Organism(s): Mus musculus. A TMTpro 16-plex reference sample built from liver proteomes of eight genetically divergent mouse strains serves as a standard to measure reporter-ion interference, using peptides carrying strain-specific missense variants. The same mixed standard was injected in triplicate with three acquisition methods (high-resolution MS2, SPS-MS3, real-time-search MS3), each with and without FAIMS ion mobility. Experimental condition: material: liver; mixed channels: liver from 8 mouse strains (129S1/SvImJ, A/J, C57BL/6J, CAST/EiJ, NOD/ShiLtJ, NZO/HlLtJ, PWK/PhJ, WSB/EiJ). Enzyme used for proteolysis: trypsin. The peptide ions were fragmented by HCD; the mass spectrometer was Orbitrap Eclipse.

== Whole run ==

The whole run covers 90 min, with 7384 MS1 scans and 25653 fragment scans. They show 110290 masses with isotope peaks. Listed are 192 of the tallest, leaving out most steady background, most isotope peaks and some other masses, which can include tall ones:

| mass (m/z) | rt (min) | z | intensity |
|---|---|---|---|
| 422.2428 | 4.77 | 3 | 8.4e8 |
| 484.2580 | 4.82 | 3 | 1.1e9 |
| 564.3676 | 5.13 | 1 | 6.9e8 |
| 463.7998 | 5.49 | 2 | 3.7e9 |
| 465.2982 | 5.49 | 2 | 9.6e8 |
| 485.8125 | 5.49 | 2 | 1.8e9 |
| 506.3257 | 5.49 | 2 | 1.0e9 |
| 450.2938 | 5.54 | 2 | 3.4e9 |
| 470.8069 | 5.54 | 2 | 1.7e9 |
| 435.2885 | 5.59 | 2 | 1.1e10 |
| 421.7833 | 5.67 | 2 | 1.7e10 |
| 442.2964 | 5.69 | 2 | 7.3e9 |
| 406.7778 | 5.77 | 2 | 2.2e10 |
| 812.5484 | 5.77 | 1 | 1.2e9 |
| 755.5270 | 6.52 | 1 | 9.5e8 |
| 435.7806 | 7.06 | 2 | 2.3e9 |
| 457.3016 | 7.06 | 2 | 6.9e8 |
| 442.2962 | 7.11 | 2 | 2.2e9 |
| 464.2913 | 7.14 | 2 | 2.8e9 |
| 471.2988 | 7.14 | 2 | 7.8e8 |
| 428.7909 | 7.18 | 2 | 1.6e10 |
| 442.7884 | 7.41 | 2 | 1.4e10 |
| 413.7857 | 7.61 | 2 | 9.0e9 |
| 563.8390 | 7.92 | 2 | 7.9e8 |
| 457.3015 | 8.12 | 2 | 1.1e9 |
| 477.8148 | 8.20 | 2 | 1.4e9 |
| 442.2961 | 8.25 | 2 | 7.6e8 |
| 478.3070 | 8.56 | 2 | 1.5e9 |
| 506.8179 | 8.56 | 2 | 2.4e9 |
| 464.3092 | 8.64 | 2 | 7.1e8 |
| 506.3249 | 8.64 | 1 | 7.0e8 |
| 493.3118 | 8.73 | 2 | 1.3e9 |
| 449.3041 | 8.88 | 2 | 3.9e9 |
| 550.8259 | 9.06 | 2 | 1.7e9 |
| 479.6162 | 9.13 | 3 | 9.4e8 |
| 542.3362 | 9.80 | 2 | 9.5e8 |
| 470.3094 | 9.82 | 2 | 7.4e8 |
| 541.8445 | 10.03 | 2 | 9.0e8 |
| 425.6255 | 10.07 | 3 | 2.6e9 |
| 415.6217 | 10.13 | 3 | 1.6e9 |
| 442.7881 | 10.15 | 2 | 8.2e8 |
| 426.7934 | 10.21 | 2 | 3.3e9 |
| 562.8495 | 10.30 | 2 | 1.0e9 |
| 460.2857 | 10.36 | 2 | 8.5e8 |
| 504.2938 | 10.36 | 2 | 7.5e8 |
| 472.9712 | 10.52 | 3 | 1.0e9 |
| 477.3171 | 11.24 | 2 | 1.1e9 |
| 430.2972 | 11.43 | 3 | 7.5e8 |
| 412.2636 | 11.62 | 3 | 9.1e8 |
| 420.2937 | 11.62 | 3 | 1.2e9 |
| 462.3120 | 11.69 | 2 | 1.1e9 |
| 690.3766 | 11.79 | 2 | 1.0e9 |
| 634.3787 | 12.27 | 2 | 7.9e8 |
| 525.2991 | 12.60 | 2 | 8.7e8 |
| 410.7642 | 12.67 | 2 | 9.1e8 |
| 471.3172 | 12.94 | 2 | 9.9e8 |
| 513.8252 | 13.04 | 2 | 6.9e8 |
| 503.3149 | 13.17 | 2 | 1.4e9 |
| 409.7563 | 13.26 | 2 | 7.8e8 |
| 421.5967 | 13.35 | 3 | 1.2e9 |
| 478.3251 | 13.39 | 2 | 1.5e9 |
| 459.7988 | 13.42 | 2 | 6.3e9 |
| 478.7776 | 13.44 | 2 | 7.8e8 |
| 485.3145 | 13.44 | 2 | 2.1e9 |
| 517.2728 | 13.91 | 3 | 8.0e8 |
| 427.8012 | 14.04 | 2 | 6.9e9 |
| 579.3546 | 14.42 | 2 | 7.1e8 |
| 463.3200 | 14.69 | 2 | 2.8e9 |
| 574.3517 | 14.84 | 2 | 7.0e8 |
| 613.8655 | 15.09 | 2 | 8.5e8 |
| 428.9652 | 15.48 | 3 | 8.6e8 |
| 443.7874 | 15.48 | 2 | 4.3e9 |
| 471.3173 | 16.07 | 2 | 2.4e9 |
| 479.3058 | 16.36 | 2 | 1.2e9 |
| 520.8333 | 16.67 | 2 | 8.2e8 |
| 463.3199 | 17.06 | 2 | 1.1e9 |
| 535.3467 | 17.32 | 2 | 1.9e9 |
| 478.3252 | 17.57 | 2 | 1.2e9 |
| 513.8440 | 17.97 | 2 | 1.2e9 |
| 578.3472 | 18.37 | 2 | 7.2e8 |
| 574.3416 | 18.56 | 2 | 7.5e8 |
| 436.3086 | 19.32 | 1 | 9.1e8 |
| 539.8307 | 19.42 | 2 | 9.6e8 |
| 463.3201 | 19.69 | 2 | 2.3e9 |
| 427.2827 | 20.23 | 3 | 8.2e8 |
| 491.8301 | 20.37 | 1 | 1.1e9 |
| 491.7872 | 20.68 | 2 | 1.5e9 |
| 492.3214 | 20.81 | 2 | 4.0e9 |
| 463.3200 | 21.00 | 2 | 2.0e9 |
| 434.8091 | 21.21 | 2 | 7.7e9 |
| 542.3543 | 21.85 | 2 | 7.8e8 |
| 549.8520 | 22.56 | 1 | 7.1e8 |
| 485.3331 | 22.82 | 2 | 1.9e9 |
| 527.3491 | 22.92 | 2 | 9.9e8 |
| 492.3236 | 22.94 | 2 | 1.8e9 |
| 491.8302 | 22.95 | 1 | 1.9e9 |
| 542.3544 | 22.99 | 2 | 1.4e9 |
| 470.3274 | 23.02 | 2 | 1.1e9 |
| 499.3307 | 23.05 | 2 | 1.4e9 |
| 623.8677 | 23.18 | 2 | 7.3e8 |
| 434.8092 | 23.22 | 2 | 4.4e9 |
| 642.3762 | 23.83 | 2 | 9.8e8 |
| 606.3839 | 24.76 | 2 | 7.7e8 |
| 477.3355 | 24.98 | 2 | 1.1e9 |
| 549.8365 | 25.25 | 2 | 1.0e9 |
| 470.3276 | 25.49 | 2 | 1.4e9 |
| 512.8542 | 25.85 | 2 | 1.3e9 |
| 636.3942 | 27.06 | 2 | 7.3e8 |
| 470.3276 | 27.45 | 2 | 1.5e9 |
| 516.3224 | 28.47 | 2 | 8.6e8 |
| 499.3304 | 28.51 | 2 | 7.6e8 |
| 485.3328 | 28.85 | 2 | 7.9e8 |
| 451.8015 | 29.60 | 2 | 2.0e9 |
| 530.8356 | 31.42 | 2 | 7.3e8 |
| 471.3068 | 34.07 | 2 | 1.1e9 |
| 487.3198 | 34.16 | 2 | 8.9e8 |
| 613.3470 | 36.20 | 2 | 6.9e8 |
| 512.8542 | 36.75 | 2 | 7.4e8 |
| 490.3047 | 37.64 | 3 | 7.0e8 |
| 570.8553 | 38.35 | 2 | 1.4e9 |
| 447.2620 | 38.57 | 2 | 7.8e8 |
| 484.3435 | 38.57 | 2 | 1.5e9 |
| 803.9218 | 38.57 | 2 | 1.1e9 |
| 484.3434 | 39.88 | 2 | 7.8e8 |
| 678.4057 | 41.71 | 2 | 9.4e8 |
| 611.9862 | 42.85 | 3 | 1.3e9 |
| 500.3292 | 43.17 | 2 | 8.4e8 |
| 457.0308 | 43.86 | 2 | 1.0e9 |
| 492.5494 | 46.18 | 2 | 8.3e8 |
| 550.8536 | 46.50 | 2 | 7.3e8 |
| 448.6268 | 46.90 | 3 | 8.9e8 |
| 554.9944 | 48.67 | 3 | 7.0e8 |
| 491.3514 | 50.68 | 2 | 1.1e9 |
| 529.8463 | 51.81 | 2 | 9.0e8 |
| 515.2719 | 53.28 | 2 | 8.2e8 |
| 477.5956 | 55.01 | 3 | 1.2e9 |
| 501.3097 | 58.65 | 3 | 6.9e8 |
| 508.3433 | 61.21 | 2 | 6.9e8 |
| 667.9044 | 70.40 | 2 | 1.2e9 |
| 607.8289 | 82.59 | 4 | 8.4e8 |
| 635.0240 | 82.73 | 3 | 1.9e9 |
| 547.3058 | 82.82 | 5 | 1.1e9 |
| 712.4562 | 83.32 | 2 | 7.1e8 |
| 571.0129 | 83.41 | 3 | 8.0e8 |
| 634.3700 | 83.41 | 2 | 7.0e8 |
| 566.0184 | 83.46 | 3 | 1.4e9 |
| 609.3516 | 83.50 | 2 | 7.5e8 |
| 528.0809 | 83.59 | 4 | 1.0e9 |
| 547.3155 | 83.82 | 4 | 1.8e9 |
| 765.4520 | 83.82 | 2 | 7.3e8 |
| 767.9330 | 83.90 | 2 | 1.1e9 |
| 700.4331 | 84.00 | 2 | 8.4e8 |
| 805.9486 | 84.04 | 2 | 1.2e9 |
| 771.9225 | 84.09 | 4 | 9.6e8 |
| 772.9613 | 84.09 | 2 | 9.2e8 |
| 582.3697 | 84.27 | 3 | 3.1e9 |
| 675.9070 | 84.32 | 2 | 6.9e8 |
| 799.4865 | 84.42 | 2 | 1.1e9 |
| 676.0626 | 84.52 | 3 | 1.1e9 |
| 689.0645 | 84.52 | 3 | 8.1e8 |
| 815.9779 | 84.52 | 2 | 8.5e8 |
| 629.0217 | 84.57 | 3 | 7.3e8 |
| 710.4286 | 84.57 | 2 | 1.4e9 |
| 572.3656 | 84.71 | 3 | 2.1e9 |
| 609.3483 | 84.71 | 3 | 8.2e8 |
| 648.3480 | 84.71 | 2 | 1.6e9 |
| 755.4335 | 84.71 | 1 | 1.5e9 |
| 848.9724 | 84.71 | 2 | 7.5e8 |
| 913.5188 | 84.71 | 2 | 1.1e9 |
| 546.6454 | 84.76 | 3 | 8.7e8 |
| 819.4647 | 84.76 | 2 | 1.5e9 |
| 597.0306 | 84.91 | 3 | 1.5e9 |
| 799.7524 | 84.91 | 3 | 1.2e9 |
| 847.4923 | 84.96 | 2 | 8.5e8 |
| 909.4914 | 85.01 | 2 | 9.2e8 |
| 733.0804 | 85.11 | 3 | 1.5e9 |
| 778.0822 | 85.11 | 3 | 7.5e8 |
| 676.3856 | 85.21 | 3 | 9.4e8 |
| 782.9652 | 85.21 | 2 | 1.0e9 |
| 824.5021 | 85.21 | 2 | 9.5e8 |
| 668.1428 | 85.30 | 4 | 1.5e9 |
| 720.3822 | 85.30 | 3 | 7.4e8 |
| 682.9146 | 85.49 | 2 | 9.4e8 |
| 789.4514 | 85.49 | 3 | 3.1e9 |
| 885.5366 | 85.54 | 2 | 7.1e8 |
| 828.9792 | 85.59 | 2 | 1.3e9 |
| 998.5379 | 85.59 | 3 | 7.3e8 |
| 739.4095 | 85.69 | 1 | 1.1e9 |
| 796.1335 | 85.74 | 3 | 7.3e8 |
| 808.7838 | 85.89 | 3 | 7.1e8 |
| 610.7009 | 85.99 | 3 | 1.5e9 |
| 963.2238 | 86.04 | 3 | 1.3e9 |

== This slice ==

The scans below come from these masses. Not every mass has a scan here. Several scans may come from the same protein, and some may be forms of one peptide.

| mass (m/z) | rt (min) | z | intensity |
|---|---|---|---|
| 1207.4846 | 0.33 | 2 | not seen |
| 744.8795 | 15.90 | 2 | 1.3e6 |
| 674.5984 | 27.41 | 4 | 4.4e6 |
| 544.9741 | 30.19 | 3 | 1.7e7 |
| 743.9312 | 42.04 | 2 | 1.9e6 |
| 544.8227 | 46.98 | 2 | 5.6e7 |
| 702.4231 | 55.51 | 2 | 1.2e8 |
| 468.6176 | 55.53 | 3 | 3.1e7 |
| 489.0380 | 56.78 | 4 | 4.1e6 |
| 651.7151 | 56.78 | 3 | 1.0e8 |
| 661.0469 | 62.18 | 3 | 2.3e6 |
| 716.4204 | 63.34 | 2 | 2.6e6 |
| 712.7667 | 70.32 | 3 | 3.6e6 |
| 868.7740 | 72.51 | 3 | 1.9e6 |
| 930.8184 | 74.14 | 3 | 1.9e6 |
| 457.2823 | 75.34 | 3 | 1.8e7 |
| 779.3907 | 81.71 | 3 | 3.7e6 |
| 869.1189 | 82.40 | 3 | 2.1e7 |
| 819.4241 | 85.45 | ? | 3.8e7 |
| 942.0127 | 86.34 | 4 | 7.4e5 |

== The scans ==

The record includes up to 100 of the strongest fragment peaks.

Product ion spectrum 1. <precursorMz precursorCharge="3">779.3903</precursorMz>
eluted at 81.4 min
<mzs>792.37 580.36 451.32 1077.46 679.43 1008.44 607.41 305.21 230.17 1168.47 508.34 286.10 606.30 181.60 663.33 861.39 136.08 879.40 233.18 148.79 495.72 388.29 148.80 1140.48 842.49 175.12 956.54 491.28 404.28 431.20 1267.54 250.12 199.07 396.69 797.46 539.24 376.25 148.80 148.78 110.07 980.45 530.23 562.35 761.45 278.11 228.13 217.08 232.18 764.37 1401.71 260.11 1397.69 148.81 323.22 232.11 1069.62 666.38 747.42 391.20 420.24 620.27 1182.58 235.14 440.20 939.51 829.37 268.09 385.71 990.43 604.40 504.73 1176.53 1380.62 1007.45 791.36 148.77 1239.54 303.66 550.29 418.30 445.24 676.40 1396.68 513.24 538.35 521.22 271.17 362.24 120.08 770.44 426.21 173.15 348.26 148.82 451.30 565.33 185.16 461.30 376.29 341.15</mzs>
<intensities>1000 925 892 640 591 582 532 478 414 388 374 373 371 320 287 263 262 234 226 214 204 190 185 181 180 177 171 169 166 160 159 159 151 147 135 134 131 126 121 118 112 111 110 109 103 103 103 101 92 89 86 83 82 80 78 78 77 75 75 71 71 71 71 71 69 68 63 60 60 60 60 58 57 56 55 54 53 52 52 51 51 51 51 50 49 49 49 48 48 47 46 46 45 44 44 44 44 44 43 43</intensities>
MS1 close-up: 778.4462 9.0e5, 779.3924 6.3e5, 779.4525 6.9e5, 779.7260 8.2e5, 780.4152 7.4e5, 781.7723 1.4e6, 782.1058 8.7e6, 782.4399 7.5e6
Ions assigned:
ion	m/z
y(1)+	451.32
y(2)+	580.36
y(3)+	679.43
y(4)+	842.49
y(5)+	956.54
y(6)+	1069.62
b(1)+	362.24
b(2)+	491.28
b(3)+	606.30
b(4)+	663.33
b(5)+	792.37
b(6)+	879.40
b(7)+	1008.44
b(8)+	1168.47
b(9)+	1267.54
b(10)+	1380.62
y(2)-H2O+	562.35
y(5)-NH3+	939.51
b(6)-H2O+	861.39
b(7)-H2O+	990.43
a(5)+	764.37
a(7)+	980.45
a(8)+	1140.48
a(9)+	1239.54
int. ES-H2O	199.07
int. ES	217.08
int. IN	228.13
int. C[Carbamidomethyl]V-CO	232.11
int. NY-CO	250.12
int. C[Carbamidomethyl]V	260.11
int. NY	278.11
int. INY	391.20
imm. Y	136.08
cleaved tag	305.21
Proposed sequence: [TMTpro]-GEDGESEC[Carbamidomethyl]VINYVEK[TMTpro]
Confidence: 0.99
Alternative assignments: none close

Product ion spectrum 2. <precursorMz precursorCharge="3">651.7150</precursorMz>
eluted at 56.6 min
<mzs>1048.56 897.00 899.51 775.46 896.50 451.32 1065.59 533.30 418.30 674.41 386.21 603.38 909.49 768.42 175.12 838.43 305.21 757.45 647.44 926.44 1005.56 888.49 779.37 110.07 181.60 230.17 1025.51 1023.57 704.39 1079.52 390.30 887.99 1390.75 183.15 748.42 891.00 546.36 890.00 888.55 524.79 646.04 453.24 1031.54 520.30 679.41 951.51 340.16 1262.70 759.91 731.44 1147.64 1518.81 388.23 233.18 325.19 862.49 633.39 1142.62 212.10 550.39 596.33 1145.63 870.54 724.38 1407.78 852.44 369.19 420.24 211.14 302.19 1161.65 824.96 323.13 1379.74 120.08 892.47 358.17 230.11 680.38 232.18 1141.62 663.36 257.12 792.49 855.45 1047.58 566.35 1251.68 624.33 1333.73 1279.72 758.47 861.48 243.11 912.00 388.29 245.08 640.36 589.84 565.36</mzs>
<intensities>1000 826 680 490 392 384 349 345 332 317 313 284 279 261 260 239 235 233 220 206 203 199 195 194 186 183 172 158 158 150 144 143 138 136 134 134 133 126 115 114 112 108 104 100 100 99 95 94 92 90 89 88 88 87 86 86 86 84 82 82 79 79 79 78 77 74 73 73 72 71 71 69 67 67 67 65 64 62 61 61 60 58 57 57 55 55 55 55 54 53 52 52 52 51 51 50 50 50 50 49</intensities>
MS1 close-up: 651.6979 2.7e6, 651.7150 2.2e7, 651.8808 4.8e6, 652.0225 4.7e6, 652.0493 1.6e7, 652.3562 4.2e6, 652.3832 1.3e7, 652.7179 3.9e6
Ions assigned:
ion	m/z
y(1)+	175.12
y(3)+	386.21
y(7)+	855.45
y(9)+	1065.59
y(9)++	533.30
y(10)++	589.84
y(11)+	1279.72
y(11)++	640.36
y(13)+	1407.78
y(13)++	704.39
y(14)++	768.42
b(1)+	418.30
b(2)+	546.36
b(3)+	603.38
b(4)+	674.41
b(5)+	775.46
b(6)+	888.55
y(3)-NH3+	369.19
y(5)-NH3+	596.33
y(6)-NH3+	724.38
y(7)-NH3+	838.43
y(8)-NH3+	951.51
y(9)-NH3+	1048.56
y(9)-NH3++	524.79
y(10)-NH3+	1161.65
y(11)-NH3+	1262.70
y(12)-NH3+	1333.73
y(13)-NH3+	1390.75
y(14)-NH3+	1518.81
y(14)-NH3++	759.91
b(5)-H2O+	757.45
b(6)-H2O+	870.54
a(1)+	390.30
precursor-NH3+++	646.04
int. IP-CO	183.15
int. IP	211.14
int. PN	212.10
int. GAT	230.11
int. NQ	243.11
int. QGA	257.12
int. PIN	325.19
int. QGAT	358.17
int. PINQ	453.24
int. PINQAR	680.38
cleaved tag	305.21
Proposed sequence: [TMTpro]-IQGATIPINQARPNR
Confidence: 0.99
Alternative assignments: none close

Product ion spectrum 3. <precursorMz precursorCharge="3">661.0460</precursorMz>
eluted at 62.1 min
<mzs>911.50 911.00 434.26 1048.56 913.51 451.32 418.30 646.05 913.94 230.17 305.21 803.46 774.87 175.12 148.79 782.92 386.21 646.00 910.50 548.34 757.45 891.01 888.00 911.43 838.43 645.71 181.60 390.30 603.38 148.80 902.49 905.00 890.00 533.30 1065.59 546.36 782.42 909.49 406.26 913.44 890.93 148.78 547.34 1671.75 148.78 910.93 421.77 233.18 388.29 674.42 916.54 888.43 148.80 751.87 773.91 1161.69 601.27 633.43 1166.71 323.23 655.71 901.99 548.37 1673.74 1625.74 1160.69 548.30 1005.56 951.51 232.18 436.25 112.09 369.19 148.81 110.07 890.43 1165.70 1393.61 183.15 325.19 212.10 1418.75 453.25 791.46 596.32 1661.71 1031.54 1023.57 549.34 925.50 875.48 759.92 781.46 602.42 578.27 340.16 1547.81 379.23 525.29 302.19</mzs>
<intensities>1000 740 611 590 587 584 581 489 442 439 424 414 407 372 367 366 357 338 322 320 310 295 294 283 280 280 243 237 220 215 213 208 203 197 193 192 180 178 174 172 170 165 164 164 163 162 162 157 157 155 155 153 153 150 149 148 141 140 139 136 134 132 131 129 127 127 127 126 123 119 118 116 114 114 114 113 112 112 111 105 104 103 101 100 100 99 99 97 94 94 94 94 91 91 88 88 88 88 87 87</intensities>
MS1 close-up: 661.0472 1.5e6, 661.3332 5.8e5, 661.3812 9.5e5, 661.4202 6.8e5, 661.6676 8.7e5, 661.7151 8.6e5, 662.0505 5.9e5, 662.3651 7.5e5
Relative to scan 2, the neutral mass is about 27.99 Da heavier. The peaks in common include that scan's b(1)+, b(2)+, b(3)+, b(4)+, y(1)+, y(3)+, y(9)+ and y(9)++. Moved by the same mass, divided by the ion's charge: that scan's b(5)+ to 803.46, b(6)+ to 916.54, y(14)++ to 782.42.
Ions assigned:
ion	m/z
y(1)+	175.12
y(3)+	386.21
y(9)+	1065.59
y(9)++	533.30
y(14)++	782.42
b(1)+	418.30
b(2)+	546.36
b(3)+	603.38
b(4)+	674.42
b(5)+	803.46
b(6)+	916.54
y(3)-NH3+	369.19
y(4)-NH3+	525.29
y(5)-NH3+	596.32
y(7)-NH3+	838.43
y(8)-NH3+	951.51
y(9)-NH3+	1048.56
y(13)-NH3+	1418.75
y(14)-NH3++	773.91
a(1)+	390.30
int. PIN	325.19
int. PINQ	453.25
imm. R-NH3	112.09
cleaved tag	305.21
Proposed sequence: [TMTpro]-IQGAT[Formyl]IPINQARPNR
Confidence: 0.90
Alternative assignments: none close

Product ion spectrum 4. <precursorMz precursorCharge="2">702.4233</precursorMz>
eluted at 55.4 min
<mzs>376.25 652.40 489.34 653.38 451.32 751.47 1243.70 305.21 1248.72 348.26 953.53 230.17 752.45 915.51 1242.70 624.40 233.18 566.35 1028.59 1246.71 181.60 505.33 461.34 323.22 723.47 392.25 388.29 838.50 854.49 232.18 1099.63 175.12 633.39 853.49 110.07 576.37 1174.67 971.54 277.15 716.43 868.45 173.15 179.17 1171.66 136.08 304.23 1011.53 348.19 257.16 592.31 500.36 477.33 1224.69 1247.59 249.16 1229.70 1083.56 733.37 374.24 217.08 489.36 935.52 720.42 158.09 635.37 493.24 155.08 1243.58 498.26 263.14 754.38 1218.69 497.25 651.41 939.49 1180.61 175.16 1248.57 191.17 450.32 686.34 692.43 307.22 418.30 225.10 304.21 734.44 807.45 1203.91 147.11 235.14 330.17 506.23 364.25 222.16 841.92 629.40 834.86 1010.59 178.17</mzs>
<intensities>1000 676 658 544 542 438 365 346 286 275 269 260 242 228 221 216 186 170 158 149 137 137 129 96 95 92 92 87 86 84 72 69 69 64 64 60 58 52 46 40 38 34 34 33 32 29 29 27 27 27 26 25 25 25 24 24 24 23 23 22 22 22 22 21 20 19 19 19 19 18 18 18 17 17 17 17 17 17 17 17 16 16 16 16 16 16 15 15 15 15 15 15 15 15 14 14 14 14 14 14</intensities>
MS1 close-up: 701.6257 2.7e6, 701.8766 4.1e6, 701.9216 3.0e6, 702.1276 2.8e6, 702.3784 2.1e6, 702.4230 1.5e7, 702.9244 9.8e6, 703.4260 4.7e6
Ions assigned:
ion	m/z
y(1)+	451.32
y(2)+	566.35
y(3)+	653.38
y(4)+	752.45
y(5)+	915.51
y(6)+	1028.59
b(1)+	376.25
b(2)+	489.34
b(3)+	652.40
b(4)+	751.47
b(5)+	838.50
b(6)+	953.53
y(3)-H2O+	635.37
y(4)-H2O+	734.44
y(6)-H2O+	1010.59
b(6)-H2O+	935.52
a(1)+	348.26
a(2)+	461.34
a(3)+	624.40
a(4)+	723.47
int. YV-CO	235.14
int. LY-CO	249.16
int. YV	263.14
int. LY	277.15
imm. Y	136.08
cleaved tag	305.21
Proposed sequence: [TMTpro]-ALYVSDK[TMTpro]
Confidence: 0.99
Alternative assignments: none close

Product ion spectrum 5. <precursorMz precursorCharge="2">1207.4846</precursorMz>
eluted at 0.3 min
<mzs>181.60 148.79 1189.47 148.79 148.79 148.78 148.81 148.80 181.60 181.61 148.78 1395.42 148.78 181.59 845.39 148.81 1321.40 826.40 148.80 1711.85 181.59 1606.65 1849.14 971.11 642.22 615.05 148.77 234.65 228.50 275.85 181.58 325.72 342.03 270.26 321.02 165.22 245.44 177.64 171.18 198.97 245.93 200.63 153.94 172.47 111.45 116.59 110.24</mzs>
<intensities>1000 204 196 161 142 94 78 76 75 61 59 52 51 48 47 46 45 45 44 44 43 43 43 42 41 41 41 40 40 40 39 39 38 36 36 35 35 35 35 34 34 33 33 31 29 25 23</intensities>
Ions assigned: no assignments
Proposed sequence: none found

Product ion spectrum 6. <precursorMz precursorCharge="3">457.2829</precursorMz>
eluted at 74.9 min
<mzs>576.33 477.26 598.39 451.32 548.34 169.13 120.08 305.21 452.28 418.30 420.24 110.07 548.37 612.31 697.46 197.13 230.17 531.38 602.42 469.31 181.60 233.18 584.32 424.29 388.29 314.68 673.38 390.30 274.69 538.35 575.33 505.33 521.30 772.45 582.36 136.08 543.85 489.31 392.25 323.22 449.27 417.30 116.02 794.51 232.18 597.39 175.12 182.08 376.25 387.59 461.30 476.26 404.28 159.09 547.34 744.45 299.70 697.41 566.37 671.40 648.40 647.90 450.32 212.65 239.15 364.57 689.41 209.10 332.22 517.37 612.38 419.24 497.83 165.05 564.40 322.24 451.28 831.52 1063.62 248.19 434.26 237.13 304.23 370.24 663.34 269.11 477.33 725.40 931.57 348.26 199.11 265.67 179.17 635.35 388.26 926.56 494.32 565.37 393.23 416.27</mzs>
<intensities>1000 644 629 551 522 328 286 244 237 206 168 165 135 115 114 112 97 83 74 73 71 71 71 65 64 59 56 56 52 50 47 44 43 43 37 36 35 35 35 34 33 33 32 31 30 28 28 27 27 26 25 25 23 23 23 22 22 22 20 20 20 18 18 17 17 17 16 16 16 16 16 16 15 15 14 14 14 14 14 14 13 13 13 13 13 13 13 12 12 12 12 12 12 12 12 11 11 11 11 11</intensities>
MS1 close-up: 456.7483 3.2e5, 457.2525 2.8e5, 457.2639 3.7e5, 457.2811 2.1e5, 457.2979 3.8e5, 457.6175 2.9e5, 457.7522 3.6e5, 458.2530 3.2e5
Ions assigned:
ion	m/z
y(1)+	451.32
y(2)+	598.39
y(2)++	299.70
y(3)+	697.46
y(4)+	794.51
b(1)+	420.24
b(2)+	477.26
b(3)+	576.33
b(4)+	673.38
b(5)+	772.45
a(1)+	392.25
a(2)+	449.27
a(3)+	548.34
a(5)+	744.45
precursor-H2O+++	451.28
int. VP-CO	169.13
int. VP	197.13
imm. F	120.08
cleaved tag	305.21
Proposed sequence: [TMTpro]-DGVPVFK[TMTpro]
Confidence: 0.98
Alternative assignments: none close

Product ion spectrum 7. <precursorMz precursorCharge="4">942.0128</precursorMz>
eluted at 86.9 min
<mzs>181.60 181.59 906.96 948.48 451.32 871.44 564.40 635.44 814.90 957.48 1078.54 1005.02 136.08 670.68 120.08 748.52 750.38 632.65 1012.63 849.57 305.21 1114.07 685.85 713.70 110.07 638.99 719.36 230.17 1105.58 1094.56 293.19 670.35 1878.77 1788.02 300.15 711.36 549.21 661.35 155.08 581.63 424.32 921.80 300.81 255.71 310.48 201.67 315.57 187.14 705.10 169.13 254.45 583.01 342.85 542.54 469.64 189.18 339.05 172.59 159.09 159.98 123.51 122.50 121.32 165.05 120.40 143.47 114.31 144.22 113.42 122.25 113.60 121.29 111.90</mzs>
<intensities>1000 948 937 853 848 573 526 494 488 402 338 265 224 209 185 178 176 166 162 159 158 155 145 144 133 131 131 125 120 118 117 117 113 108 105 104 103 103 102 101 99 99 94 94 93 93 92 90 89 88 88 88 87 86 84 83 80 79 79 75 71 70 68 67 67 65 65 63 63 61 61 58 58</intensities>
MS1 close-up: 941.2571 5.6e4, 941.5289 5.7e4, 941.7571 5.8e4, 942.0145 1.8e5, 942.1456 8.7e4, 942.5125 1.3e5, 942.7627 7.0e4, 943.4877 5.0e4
Ions assigned:
ion	m/z
y(1)+	451.32
y(2)+	564.40
y(3)+	635.44
y(4)+	748.52
y(5)+	849.57
y(6)+	1012.63
b(7)+	1105.58
b(9)++	685.85
b(10)++	750.38
b(11)++	814.90
b(12)++	871.44
b(13)++	906.96
b(14)++	957.48
b(16)++	1078.54
b(17)++	1114.07
b(14)-H2O++	948.48
b(15)-H2O++	1005.02
int. ADL	300.15
imm. H	110.07
imm. Y	136.08
cleaved tag	305.21
Proposed sequence: [TMTpro]-LADLMEQHQEELATIEALDAGAVYTLALK[TMTpro]
Confidence: 0.99
Alternative assignments: none close

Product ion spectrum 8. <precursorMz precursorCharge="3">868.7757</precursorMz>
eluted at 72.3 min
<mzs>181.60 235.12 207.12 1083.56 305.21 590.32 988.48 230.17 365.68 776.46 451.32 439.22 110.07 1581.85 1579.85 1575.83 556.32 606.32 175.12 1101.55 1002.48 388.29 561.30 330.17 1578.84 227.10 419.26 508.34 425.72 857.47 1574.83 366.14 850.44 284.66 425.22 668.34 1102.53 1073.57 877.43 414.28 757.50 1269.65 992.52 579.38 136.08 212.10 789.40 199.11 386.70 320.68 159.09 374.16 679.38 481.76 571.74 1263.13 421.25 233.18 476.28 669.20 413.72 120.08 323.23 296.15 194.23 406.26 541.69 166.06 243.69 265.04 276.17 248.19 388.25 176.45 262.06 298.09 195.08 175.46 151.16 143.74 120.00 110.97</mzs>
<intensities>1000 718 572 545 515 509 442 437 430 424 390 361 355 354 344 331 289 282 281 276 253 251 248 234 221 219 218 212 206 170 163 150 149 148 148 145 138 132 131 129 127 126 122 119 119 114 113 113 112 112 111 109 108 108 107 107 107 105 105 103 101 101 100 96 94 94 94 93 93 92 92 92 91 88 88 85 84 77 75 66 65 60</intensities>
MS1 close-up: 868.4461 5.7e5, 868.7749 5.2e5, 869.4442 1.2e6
Ions assigned: no assignments
Proposed sequence: not identified

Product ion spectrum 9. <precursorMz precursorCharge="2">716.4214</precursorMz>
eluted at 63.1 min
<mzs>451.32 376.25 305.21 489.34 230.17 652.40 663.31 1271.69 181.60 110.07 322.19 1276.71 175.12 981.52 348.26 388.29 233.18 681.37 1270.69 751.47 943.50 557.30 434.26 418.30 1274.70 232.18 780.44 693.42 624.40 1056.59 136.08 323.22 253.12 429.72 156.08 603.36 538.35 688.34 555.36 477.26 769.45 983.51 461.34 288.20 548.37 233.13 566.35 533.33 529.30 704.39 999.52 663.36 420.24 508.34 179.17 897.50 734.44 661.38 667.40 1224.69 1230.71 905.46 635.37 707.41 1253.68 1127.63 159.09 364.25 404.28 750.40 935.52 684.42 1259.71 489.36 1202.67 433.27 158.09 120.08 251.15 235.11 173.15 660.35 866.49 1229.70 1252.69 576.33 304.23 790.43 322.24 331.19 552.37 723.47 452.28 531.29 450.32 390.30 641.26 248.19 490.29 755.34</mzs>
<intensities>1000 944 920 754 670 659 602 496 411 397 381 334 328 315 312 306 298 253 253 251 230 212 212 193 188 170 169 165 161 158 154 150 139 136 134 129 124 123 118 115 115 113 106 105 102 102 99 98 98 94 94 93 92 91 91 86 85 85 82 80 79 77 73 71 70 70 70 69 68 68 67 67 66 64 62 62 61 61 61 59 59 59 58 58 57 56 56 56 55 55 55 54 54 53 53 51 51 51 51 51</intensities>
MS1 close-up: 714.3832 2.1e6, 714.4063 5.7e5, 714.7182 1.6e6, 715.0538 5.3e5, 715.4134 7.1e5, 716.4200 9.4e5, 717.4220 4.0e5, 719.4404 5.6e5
Compared with scan 4, the neutral mass is about 28.00 Da heavier. Shared peaks include that scan's b(1)+, b(2)+, b(3)+, b(4)+, y(1)+ and y(2)+. Moved by the same mass: that scan's b(5)+ to 866.49, b(6)+ to 981.52, y(3)+ to 681.37, y(4)+ to 780.44, y(5)+ to 943.50.
Ions assigned:
ion	m/z
y(1)+	451.32
y(2)+	566.35
y(3)+	681.37
y(4)+	780.44
y(5)+	943.50
y(6)+	1056.59
b(1)+	376.25
b(2)+	489.34
b(3)+	652.40
b(4)+	751.47
b(5)+	866.49
b(6)+	981.52
y(3)-H2O+	663.36
a(1)+	348.26
a(2)+	461.34
a(3)+	624.40
a(4)+	723.47
precursor-H2O++	707.41
imm. Y	136.08
cleaved tag	305.21
Proposed sequence: [TMTpro]-ALYVS[Formyl]DK[TMTpro]
Confidence: 0.90
Alternative assignments: none close

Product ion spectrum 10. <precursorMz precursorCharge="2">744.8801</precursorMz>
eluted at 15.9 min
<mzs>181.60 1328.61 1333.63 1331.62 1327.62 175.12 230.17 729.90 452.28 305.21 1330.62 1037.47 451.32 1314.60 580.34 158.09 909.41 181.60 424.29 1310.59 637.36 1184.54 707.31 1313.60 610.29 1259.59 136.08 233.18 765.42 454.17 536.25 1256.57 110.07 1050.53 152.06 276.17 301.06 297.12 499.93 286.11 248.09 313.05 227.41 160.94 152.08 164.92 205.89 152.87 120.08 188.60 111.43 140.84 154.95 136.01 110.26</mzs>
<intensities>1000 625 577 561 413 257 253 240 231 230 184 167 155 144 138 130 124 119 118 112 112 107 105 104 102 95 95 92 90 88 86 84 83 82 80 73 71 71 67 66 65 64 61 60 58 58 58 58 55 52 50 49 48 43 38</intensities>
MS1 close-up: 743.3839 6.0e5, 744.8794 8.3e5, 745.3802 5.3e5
Ions assigned:
ion	m/z
y(1)+	175.12
y(2)+	276.17
y(5)+	610.29
y(8)+	909.41
y(9)+	1037.47
b(1)+	452.28
b(2)+	580.34
b(3)+	637.36
b(4)+	765.42
b(7)+	1050.53
y(1)-NH3+	158.09
y(4)-NH3+	536.25
y(6)-NH3+	707.31
a(1)+	424.29
int. NGN	286.11
imm. F	120.08
imm. Y	136.08
cleaved tag	305.21
Proposed sequence: [TMTpro]-FQGQNGNYTR
Confidence: 0.99
Alternative assignments: none close

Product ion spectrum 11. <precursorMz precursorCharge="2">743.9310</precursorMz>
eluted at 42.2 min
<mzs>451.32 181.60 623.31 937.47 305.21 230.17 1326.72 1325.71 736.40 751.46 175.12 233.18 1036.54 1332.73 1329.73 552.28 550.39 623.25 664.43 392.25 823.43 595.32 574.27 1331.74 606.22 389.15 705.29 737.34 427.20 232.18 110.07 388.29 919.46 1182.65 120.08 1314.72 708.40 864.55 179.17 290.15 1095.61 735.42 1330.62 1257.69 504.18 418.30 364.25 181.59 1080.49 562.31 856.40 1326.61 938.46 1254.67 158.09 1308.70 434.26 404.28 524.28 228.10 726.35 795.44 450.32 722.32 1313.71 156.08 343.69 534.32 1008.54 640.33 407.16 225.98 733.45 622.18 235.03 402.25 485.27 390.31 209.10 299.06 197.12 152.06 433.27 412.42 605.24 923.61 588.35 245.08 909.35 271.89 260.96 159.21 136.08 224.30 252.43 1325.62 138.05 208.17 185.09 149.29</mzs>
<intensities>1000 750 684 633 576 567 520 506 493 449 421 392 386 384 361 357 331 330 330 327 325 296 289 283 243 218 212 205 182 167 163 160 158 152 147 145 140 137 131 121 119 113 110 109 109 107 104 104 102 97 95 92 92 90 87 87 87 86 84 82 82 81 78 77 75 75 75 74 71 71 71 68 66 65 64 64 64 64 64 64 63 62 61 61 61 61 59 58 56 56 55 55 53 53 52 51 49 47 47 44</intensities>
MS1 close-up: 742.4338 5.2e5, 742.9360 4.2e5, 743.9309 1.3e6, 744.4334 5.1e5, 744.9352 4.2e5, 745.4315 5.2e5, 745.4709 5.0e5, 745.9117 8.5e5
Ions assigned:
ion	m/z
y(1)+	451.32
y(2)+	550.39
y(3)+	664.43
y(4)+	751.46
y(5)+	864.55
y(7)+	1095.61
b(1)+	392.25
b(2)+	552.28
b(3)+	623.31
b(4)+	736.40
b(5)+	823.43
b(6)+	937.47
b(7)+	1036.54
y(4)-H2O+	733.45
b(6)-H2O+	919.46
a(1)+	364.25
a(2)+	524.28
a(3)+	595.32
a(4)+	708.40
a(5)+	795.44
a(7)+	1008.54
precursor-NH3++	735.42
cleaved tag	305.21
Proposed sequence: [TMTpro]-SC[Carbamidomethyl]ALSNVK[TMTpro]
Confidence: 0.99
Alternative assignments: none close

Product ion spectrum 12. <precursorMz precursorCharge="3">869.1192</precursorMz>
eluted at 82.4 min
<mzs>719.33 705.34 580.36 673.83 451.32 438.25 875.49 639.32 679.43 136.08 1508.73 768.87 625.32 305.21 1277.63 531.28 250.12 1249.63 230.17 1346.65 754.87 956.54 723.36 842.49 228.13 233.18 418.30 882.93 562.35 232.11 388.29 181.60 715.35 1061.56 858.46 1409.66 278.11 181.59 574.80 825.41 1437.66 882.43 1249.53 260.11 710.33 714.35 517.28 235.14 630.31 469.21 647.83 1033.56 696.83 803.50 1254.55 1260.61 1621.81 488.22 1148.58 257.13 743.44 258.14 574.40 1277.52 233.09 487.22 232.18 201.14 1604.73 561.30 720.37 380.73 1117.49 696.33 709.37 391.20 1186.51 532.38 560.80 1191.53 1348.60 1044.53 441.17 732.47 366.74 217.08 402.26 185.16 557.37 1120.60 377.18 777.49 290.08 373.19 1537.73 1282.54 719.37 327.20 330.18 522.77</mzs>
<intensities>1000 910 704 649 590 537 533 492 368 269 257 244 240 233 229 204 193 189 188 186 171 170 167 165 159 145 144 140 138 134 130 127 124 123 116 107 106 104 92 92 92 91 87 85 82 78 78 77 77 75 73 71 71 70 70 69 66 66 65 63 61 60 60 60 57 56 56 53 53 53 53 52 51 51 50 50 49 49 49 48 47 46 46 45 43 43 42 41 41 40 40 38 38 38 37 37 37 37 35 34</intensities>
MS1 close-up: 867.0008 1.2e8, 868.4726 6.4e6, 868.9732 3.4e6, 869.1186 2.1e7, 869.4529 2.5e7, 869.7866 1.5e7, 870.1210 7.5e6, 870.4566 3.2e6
Against scan 1, the neutral mass is about 269.19 Da heavier. Recurring here: that scan's y(1)+, y(2)+, y(3)+, y(4)+ and y(5)+. Moved by the same mass: that scan's b(3)+ to 875.49 (b(5)+ here), b(5)+ to 1061.56 (b(7)+ here), b(6)+ to 1148.58 (b(8)+ here), b(7)+ to 1277.63 (b(9)+ here), b(8)+ to 1437.66 (b(10)+ here).
Ions assigned:
ion	m/z
y(1)+	451.32
y(2)+	580.36
y(3)+	679.43
y(4)+	842.49
y(5)+	956.54
b(1)+	418.30
b(2)+	574.40
b(4)++	380.73
b(5)+	875.49
b(5)++	438.25
b(7)+	1061.56
b(7)++	531.28
b(8)+	1148.58
b(8)++	574.80
b(9)+	1277.63
b(9)++	639.32
b(10)+	1437.66
b(10)++	719.33
b(11)++	768.87
b(12)++	825.41
b(13)++	882.43
y(2)-H2O+	562.35
y(9)-H2O++	720.37
b(2)-NH3+	557.37
b(4)-NH3+	743.44
b(5)-NH3+	858.46
b(7)-NH3+	1044.53
b(7)-NH3++	522.77
b(9)-NH3+	1260.61
b(9)-H2O++	630.31
b(10)-H2O++	710.33
a(7)+	1033.56
a(8)+	1120.60
a(9)+	1249.63
a(10)+	1409.66
int. ES	217.08
int. IN	228.13
int. C[Carbamidomethyl]V-CO	232.11
int. NY-CO	250.12
int. C[Carbamidomethyl]V	260.11
int. NY	278.11
int. EC[Carbamidomethyl]	290.08
int. VIN	327.20
int. C[Carbamidomethyl]VI	373.19
int. NYV	377.18
int. INY	391.20
imm. Y	136.08
cleaved tag	305.21
b(13)++ M+1	882.93
Proposed sequence: [TMTpro]-LRGEDGESEC[Carbamidomethyl]VINYVEK[TMTpro]
Confidence: 0.99
Alternative assignments: none close

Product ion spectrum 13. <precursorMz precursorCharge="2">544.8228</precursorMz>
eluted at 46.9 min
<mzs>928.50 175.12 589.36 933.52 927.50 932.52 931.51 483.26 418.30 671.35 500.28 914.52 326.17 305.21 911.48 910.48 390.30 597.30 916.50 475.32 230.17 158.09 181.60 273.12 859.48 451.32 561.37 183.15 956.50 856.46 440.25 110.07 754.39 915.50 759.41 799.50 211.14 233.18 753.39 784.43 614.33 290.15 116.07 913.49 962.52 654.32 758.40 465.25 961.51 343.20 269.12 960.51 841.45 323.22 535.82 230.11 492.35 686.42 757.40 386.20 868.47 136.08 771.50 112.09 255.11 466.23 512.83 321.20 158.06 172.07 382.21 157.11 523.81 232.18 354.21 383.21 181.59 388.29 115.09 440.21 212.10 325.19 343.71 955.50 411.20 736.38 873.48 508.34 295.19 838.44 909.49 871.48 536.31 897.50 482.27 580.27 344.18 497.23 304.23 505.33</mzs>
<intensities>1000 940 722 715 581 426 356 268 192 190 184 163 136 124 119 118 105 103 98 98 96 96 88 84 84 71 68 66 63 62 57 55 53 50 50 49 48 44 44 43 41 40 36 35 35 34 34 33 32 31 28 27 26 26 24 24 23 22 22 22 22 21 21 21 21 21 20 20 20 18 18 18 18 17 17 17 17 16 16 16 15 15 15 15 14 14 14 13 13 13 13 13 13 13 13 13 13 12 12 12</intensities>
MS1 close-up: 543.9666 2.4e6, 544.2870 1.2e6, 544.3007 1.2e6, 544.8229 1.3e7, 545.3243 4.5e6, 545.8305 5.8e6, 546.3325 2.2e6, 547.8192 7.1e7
Ions assigned:
ion	m/z
y(1)+	175.12
y(2)+	290.15
y(4)+	500.28
y(5)+	614.33
y(6)+	671.35
b(1)+	418.30
b(2)+	475.32
b(3)+	589.36
b(4)+	686.42
b(5)+	799.50
b(6)+	914.52
y(1)-H2O+	157.11
y(1)-NH3+	158.09
y(2)-NH3+	273.12
y(3)-NH3+	386.20
y(4)-H2O+	482.27
y(4)-NH3+	483.26
y(5)-NH3+	597.30
y(6)-NH3+	654.32
b(6)-NH3+	897.50
a(1)+	390.30
a(3)+	561.37
a(5)+	771.50
precursor-H2O++	535.82
precursor-NH3++	536.31
int. GNP	269.12
int. NPL	325.19
int. PLD	326.17
int. GNPL	382.21
int. NPLD	440.21
imm. R-NH3	112.09
cleaved tag	305.21
Proposed sequence: [TMTpro]-IGNPLDR
Confidence: 0.99
Alternative assignments: none close

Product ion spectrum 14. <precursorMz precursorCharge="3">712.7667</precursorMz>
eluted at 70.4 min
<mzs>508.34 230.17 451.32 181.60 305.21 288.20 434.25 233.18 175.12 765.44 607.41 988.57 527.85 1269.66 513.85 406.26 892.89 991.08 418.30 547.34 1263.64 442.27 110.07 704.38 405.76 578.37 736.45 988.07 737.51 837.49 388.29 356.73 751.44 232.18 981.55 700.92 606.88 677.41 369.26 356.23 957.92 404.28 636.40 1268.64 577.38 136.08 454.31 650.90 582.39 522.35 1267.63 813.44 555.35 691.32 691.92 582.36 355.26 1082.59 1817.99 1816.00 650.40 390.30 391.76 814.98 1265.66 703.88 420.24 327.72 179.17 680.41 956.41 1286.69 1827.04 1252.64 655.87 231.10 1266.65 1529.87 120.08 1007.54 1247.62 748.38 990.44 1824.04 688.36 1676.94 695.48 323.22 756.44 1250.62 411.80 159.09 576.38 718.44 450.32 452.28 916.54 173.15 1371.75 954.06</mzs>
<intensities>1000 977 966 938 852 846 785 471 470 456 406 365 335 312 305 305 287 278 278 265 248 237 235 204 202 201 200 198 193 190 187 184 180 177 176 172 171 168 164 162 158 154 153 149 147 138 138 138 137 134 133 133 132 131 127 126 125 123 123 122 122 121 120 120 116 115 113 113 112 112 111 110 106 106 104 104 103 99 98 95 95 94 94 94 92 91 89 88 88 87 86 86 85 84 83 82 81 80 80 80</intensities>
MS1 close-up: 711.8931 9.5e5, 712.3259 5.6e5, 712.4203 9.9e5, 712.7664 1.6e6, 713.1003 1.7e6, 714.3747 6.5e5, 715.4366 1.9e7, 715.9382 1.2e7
Ions assigned:
ion	m/z
y(1)+	451.32
y(2)+	508.34
y(3)+	607.41
y(4)+	736.45
y(5)+	837.49
y(7)+	981.55
y(8)+	1082.59
y(10)+	1286.69
b(1)+	737.51
b(1)++	369.26
b(3)++	454.31
b(4)++	527.85
b(5)++	578.37
b(6)++	606.88
b(7)++	650.40
b(8)++	700.92
b(9)+	1529.87
b(9)++	765.44
b(10)++	814.98
y(4)-H2O+	718.44
y(10)-NH3+	1269.66
b(8)-H2O++	691.92
b(9)-H2O++	756.44
imm. F	120.08
cleaved tag	305.21
b(7)++ M+1	650.90
Proposed sequence: [TMTpro]-K[TMTpro]IGFTGSTEVGK[TMTpro]
Confidence: 0.99
Alternative assignments: none close

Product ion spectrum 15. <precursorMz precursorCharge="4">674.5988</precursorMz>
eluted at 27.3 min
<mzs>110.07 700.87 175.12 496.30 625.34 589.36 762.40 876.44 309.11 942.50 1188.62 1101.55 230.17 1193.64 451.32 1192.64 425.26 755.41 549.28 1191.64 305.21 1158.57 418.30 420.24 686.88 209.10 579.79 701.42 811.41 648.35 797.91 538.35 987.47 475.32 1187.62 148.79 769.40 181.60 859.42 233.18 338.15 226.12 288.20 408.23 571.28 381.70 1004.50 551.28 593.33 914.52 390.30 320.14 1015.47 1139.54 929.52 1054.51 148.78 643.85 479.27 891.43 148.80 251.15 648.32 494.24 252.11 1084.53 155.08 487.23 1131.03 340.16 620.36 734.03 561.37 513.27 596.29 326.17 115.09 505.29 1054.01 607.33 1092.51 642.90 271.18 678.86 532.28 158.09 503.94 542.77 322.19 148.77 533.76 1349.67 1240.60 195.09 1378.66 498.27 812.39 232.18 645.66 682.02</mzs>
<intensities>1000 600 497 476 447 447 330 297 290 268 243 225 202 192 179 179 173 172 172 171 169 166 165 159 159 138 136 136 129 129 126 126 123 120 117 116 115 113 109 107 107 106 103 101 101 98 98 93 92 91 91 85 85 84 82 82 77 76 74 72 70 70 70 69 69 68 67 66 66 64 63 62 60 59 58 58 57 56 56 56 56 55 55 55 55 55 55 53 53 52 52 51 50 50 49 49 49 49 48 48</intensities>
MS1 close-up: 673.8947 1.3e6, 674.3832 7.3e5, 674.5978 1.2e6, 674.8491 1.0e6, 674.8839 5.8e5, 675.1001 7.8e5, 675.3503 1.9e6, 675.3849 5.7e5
Relative to scan 13, this peptide measures about 1606.74 Da heavier. The peaks in common include that scan's b(1)+, b(2)+, b(3)+, b(6)+ and y(1)+.
Ions assigned:
ion	m/z
y(1)+	175.12
y(2)+	288.20
y(3)+	425.26
y(4)+	496.30
y(5)+	625.34
y(6)+	762.40
y(6)++	381.70
y(7)+	876.44
y(8)+	1004.50
y(9)+	1101.55
y(9)++	551.28
y(10)+	1158.57
y(10)++	579.79
y(11)++	648.32
y(15)++	891.43
y(18)++	1054.01
y(20)++	1139.54
b(1)+	418.30
b(2)+	475.32
b(3)+	589.36
b(6)+	914.52
b(8)++	593.33
b(9)++	643.85
b(10)++	700.87
b(11)++	769.40
b(11)+++	513.27
b(12)++	797.91
b(12)+++	532.28
b(17)+++	734.03
y(1)-NH3+	158.09
y(2)-NH3+	271.18
y(3)-NH3+	408.23
y(4)-NH3+	479.27
y(7)-NH3+	859.42
y(8)-NH3+	987.47
y(8)-NH3++	494.24
y(9)-NH3+	1084.53
y(9)-NH3++	542.77
y(10)-NH3++	571.28
y(20)-NH3++	1131.03
a(1)+	390.30
a(3)+	561.37
int. GP	155.08
int. HG	195.09
int. AH	209.10
int. PQ	226.12
int. HL	251.15
int. NH	252.11
int. HEA-H2O	320.14
int. AHL	322.19
int. PLD	326.17
int. HEA	338.15
int. PQN	340.16
int. RDTN	487.23
imm. H	110.07
cleaved tag	305.21
y(18)++ M+1	1054.51
Proposed sequence: [TMTpro]-IGNPLDRDTNHGPQNHEAHLR
Confidence: 0.99
Alternative assignments: none close

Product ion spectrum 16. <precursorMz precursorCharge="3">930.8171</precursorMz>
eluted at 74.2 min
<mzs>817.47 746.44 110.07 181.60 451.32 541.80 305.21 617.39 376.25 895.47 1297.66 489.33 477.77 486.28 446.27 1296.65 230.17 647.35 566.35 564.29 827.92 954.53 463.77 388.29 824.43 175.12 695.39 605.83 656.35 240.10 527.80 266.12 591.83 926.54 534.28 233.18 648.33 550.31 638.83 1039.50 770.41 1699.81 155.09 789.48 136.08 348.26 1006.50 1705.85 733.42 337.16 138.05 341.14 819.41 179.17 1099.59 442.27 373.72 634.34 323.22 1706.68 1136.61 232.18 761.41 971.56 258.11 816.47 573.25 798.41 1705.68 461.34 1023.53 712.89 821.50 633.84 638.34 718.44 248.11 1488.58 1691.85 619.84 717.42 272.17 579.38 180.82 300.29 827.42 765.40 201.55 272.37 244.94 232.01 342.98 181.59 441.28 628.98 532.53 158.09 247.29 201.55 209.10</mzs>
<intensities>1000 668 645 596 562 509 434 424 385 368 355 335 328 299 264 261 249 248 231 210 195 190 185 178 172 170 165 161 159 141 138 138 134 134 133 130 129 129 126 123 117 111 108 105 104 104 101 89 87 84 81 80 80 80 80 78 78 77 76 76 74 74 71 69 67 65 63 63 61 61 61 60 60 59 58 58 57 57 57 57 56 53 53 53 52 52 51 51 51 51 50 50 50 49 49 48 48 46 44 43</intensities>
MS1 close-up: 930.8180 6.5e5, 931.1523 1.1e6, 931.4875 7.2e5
Ions assigned:
ion	m/z
y(1)+	451.32
y(2)+	566.35
y(3)+	695.39
y(4)+	824.43
y(5)+	895.47
y(6)+	1023.53
y(7)+	1136.61
b(1)+	376.25
b(2)+	489.33
b(3)+	617.39
b(4)+	746.44
b(5)+	817.47
b(6)+	954.53
b(6)++	477.77
b(7)++	541.80
b(8)++	605.83
b(9)++	656.35
b(10)++	712.89
b(11)++	770.41
b(12)++	827.92
y(6)-NH3+	1006.50
b(9)-H2O++	647.35
b(11)-H2O++	761.41
b(12)-NH3++	819.41
a(1)+	348.26
a(2)+	461.34
a(4)+	718.44
a(5)+	789.48
a(6)+	926.54
int. AH	209.10
int. QE-H2O	240.10
int. QE	258.11
int. HQ	266.12
int. AHQ	337.16
imm. H	110.07
cleaved tag	305.21
Proposed sequence: [TMTpro]-ALQEAHQQTLDDLQAEEDK[TMTpro]
Confidence: 0.99
Alternative assignments: none close

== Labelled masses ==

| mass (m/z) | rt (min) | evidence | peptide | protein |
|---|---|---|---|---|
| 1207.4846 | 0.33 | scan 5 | unassigned | - |
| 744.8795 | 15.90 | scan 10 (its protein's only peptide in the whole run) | [TMTpro]-FQGQNGNYTR | Mrpl17 (rests on one peptide) |
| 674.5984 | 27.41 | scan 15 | [TMTpro]-IGNPLDRDTNHGPQNHEAHLR | Aldh1l1 |
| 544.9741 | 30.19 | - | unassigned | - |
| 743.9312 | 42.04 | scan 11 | [TMTpro]-SC[Carbamidomethyl]ALSNVK[TMTpro] | Aldh1l1 |
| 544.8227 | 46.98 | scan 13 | [TMTpro]-IGNPLDR | Aldh1l1 |
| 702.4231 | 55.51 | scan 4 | [TMTpro]-ALYVSDK[TMTpro] | Aldh1l1 |
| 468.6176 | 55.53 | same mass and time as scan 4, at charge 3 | [TMTpro]-ALYVSDK[TMTpro] | Aldh1l1 |
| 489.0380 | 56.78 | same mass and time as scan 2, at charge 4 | [TMTpro]-IQGATIPINQARPNR | Aldh1l1 |
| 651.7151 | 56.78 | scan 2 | [TMTpro]-IQGATIPINQARPNR | Aldh1l1 |
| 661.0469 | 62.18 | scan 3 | [TMTpro]-IQGAT[Formyl]IPINQARPNR | Aldh1l1 |
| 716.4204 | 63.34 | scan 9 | [TMTpro]-ALYVS[Formyl]DK[TMTpro] | Aldh1l1 |
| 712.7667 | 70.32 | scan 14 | [TMTpro]-K[TMTpro]IGFTGSTEVGK[TMTpro] | Aldh1l1 |
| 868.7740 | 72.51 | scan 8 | unassigned | - |
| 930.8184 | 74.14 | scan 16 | [TMTpro]-ALQEAHQQTLDDLQAEEDK[TMTpro] | Myh2 (or a close relative) |
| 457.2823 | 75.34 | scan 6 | [TMTpro]-DGVPVFK[TMTpro] | Aldh1l1 |
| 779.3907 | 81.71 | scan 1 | [TMTpro]-GEDGESEC[Carbamidomethyl]VINYVEK[TMTpro] | Aldh1l1 |
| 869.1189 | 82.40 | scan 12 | [TMTpro]-LRGEDGESEC[Carbamidomethyl]VINYVEK[TMTpro] | Aldh1l1 |
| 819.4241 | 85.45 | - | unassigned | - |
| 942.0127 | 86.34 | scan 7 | [TMTpro]-LADLMEQHQEELATIEALDAGAVYTLALK[TMTpro] | Aldh1l1 |

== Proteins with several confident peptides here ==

- Scans 1, 2, 3, 4, 6, 7, 9, 11, 12, 13, 14 and 15: 10 peptides of Cytosolic 10-formyltetrahydrofolate dehydrogenase (Aldh1l1, Q8R0Y6). These scans cover residues 49-55, 395-411, 492-520, 540-554, 645-656, 661-668, 736-756 and 846-852 of its 902 residues.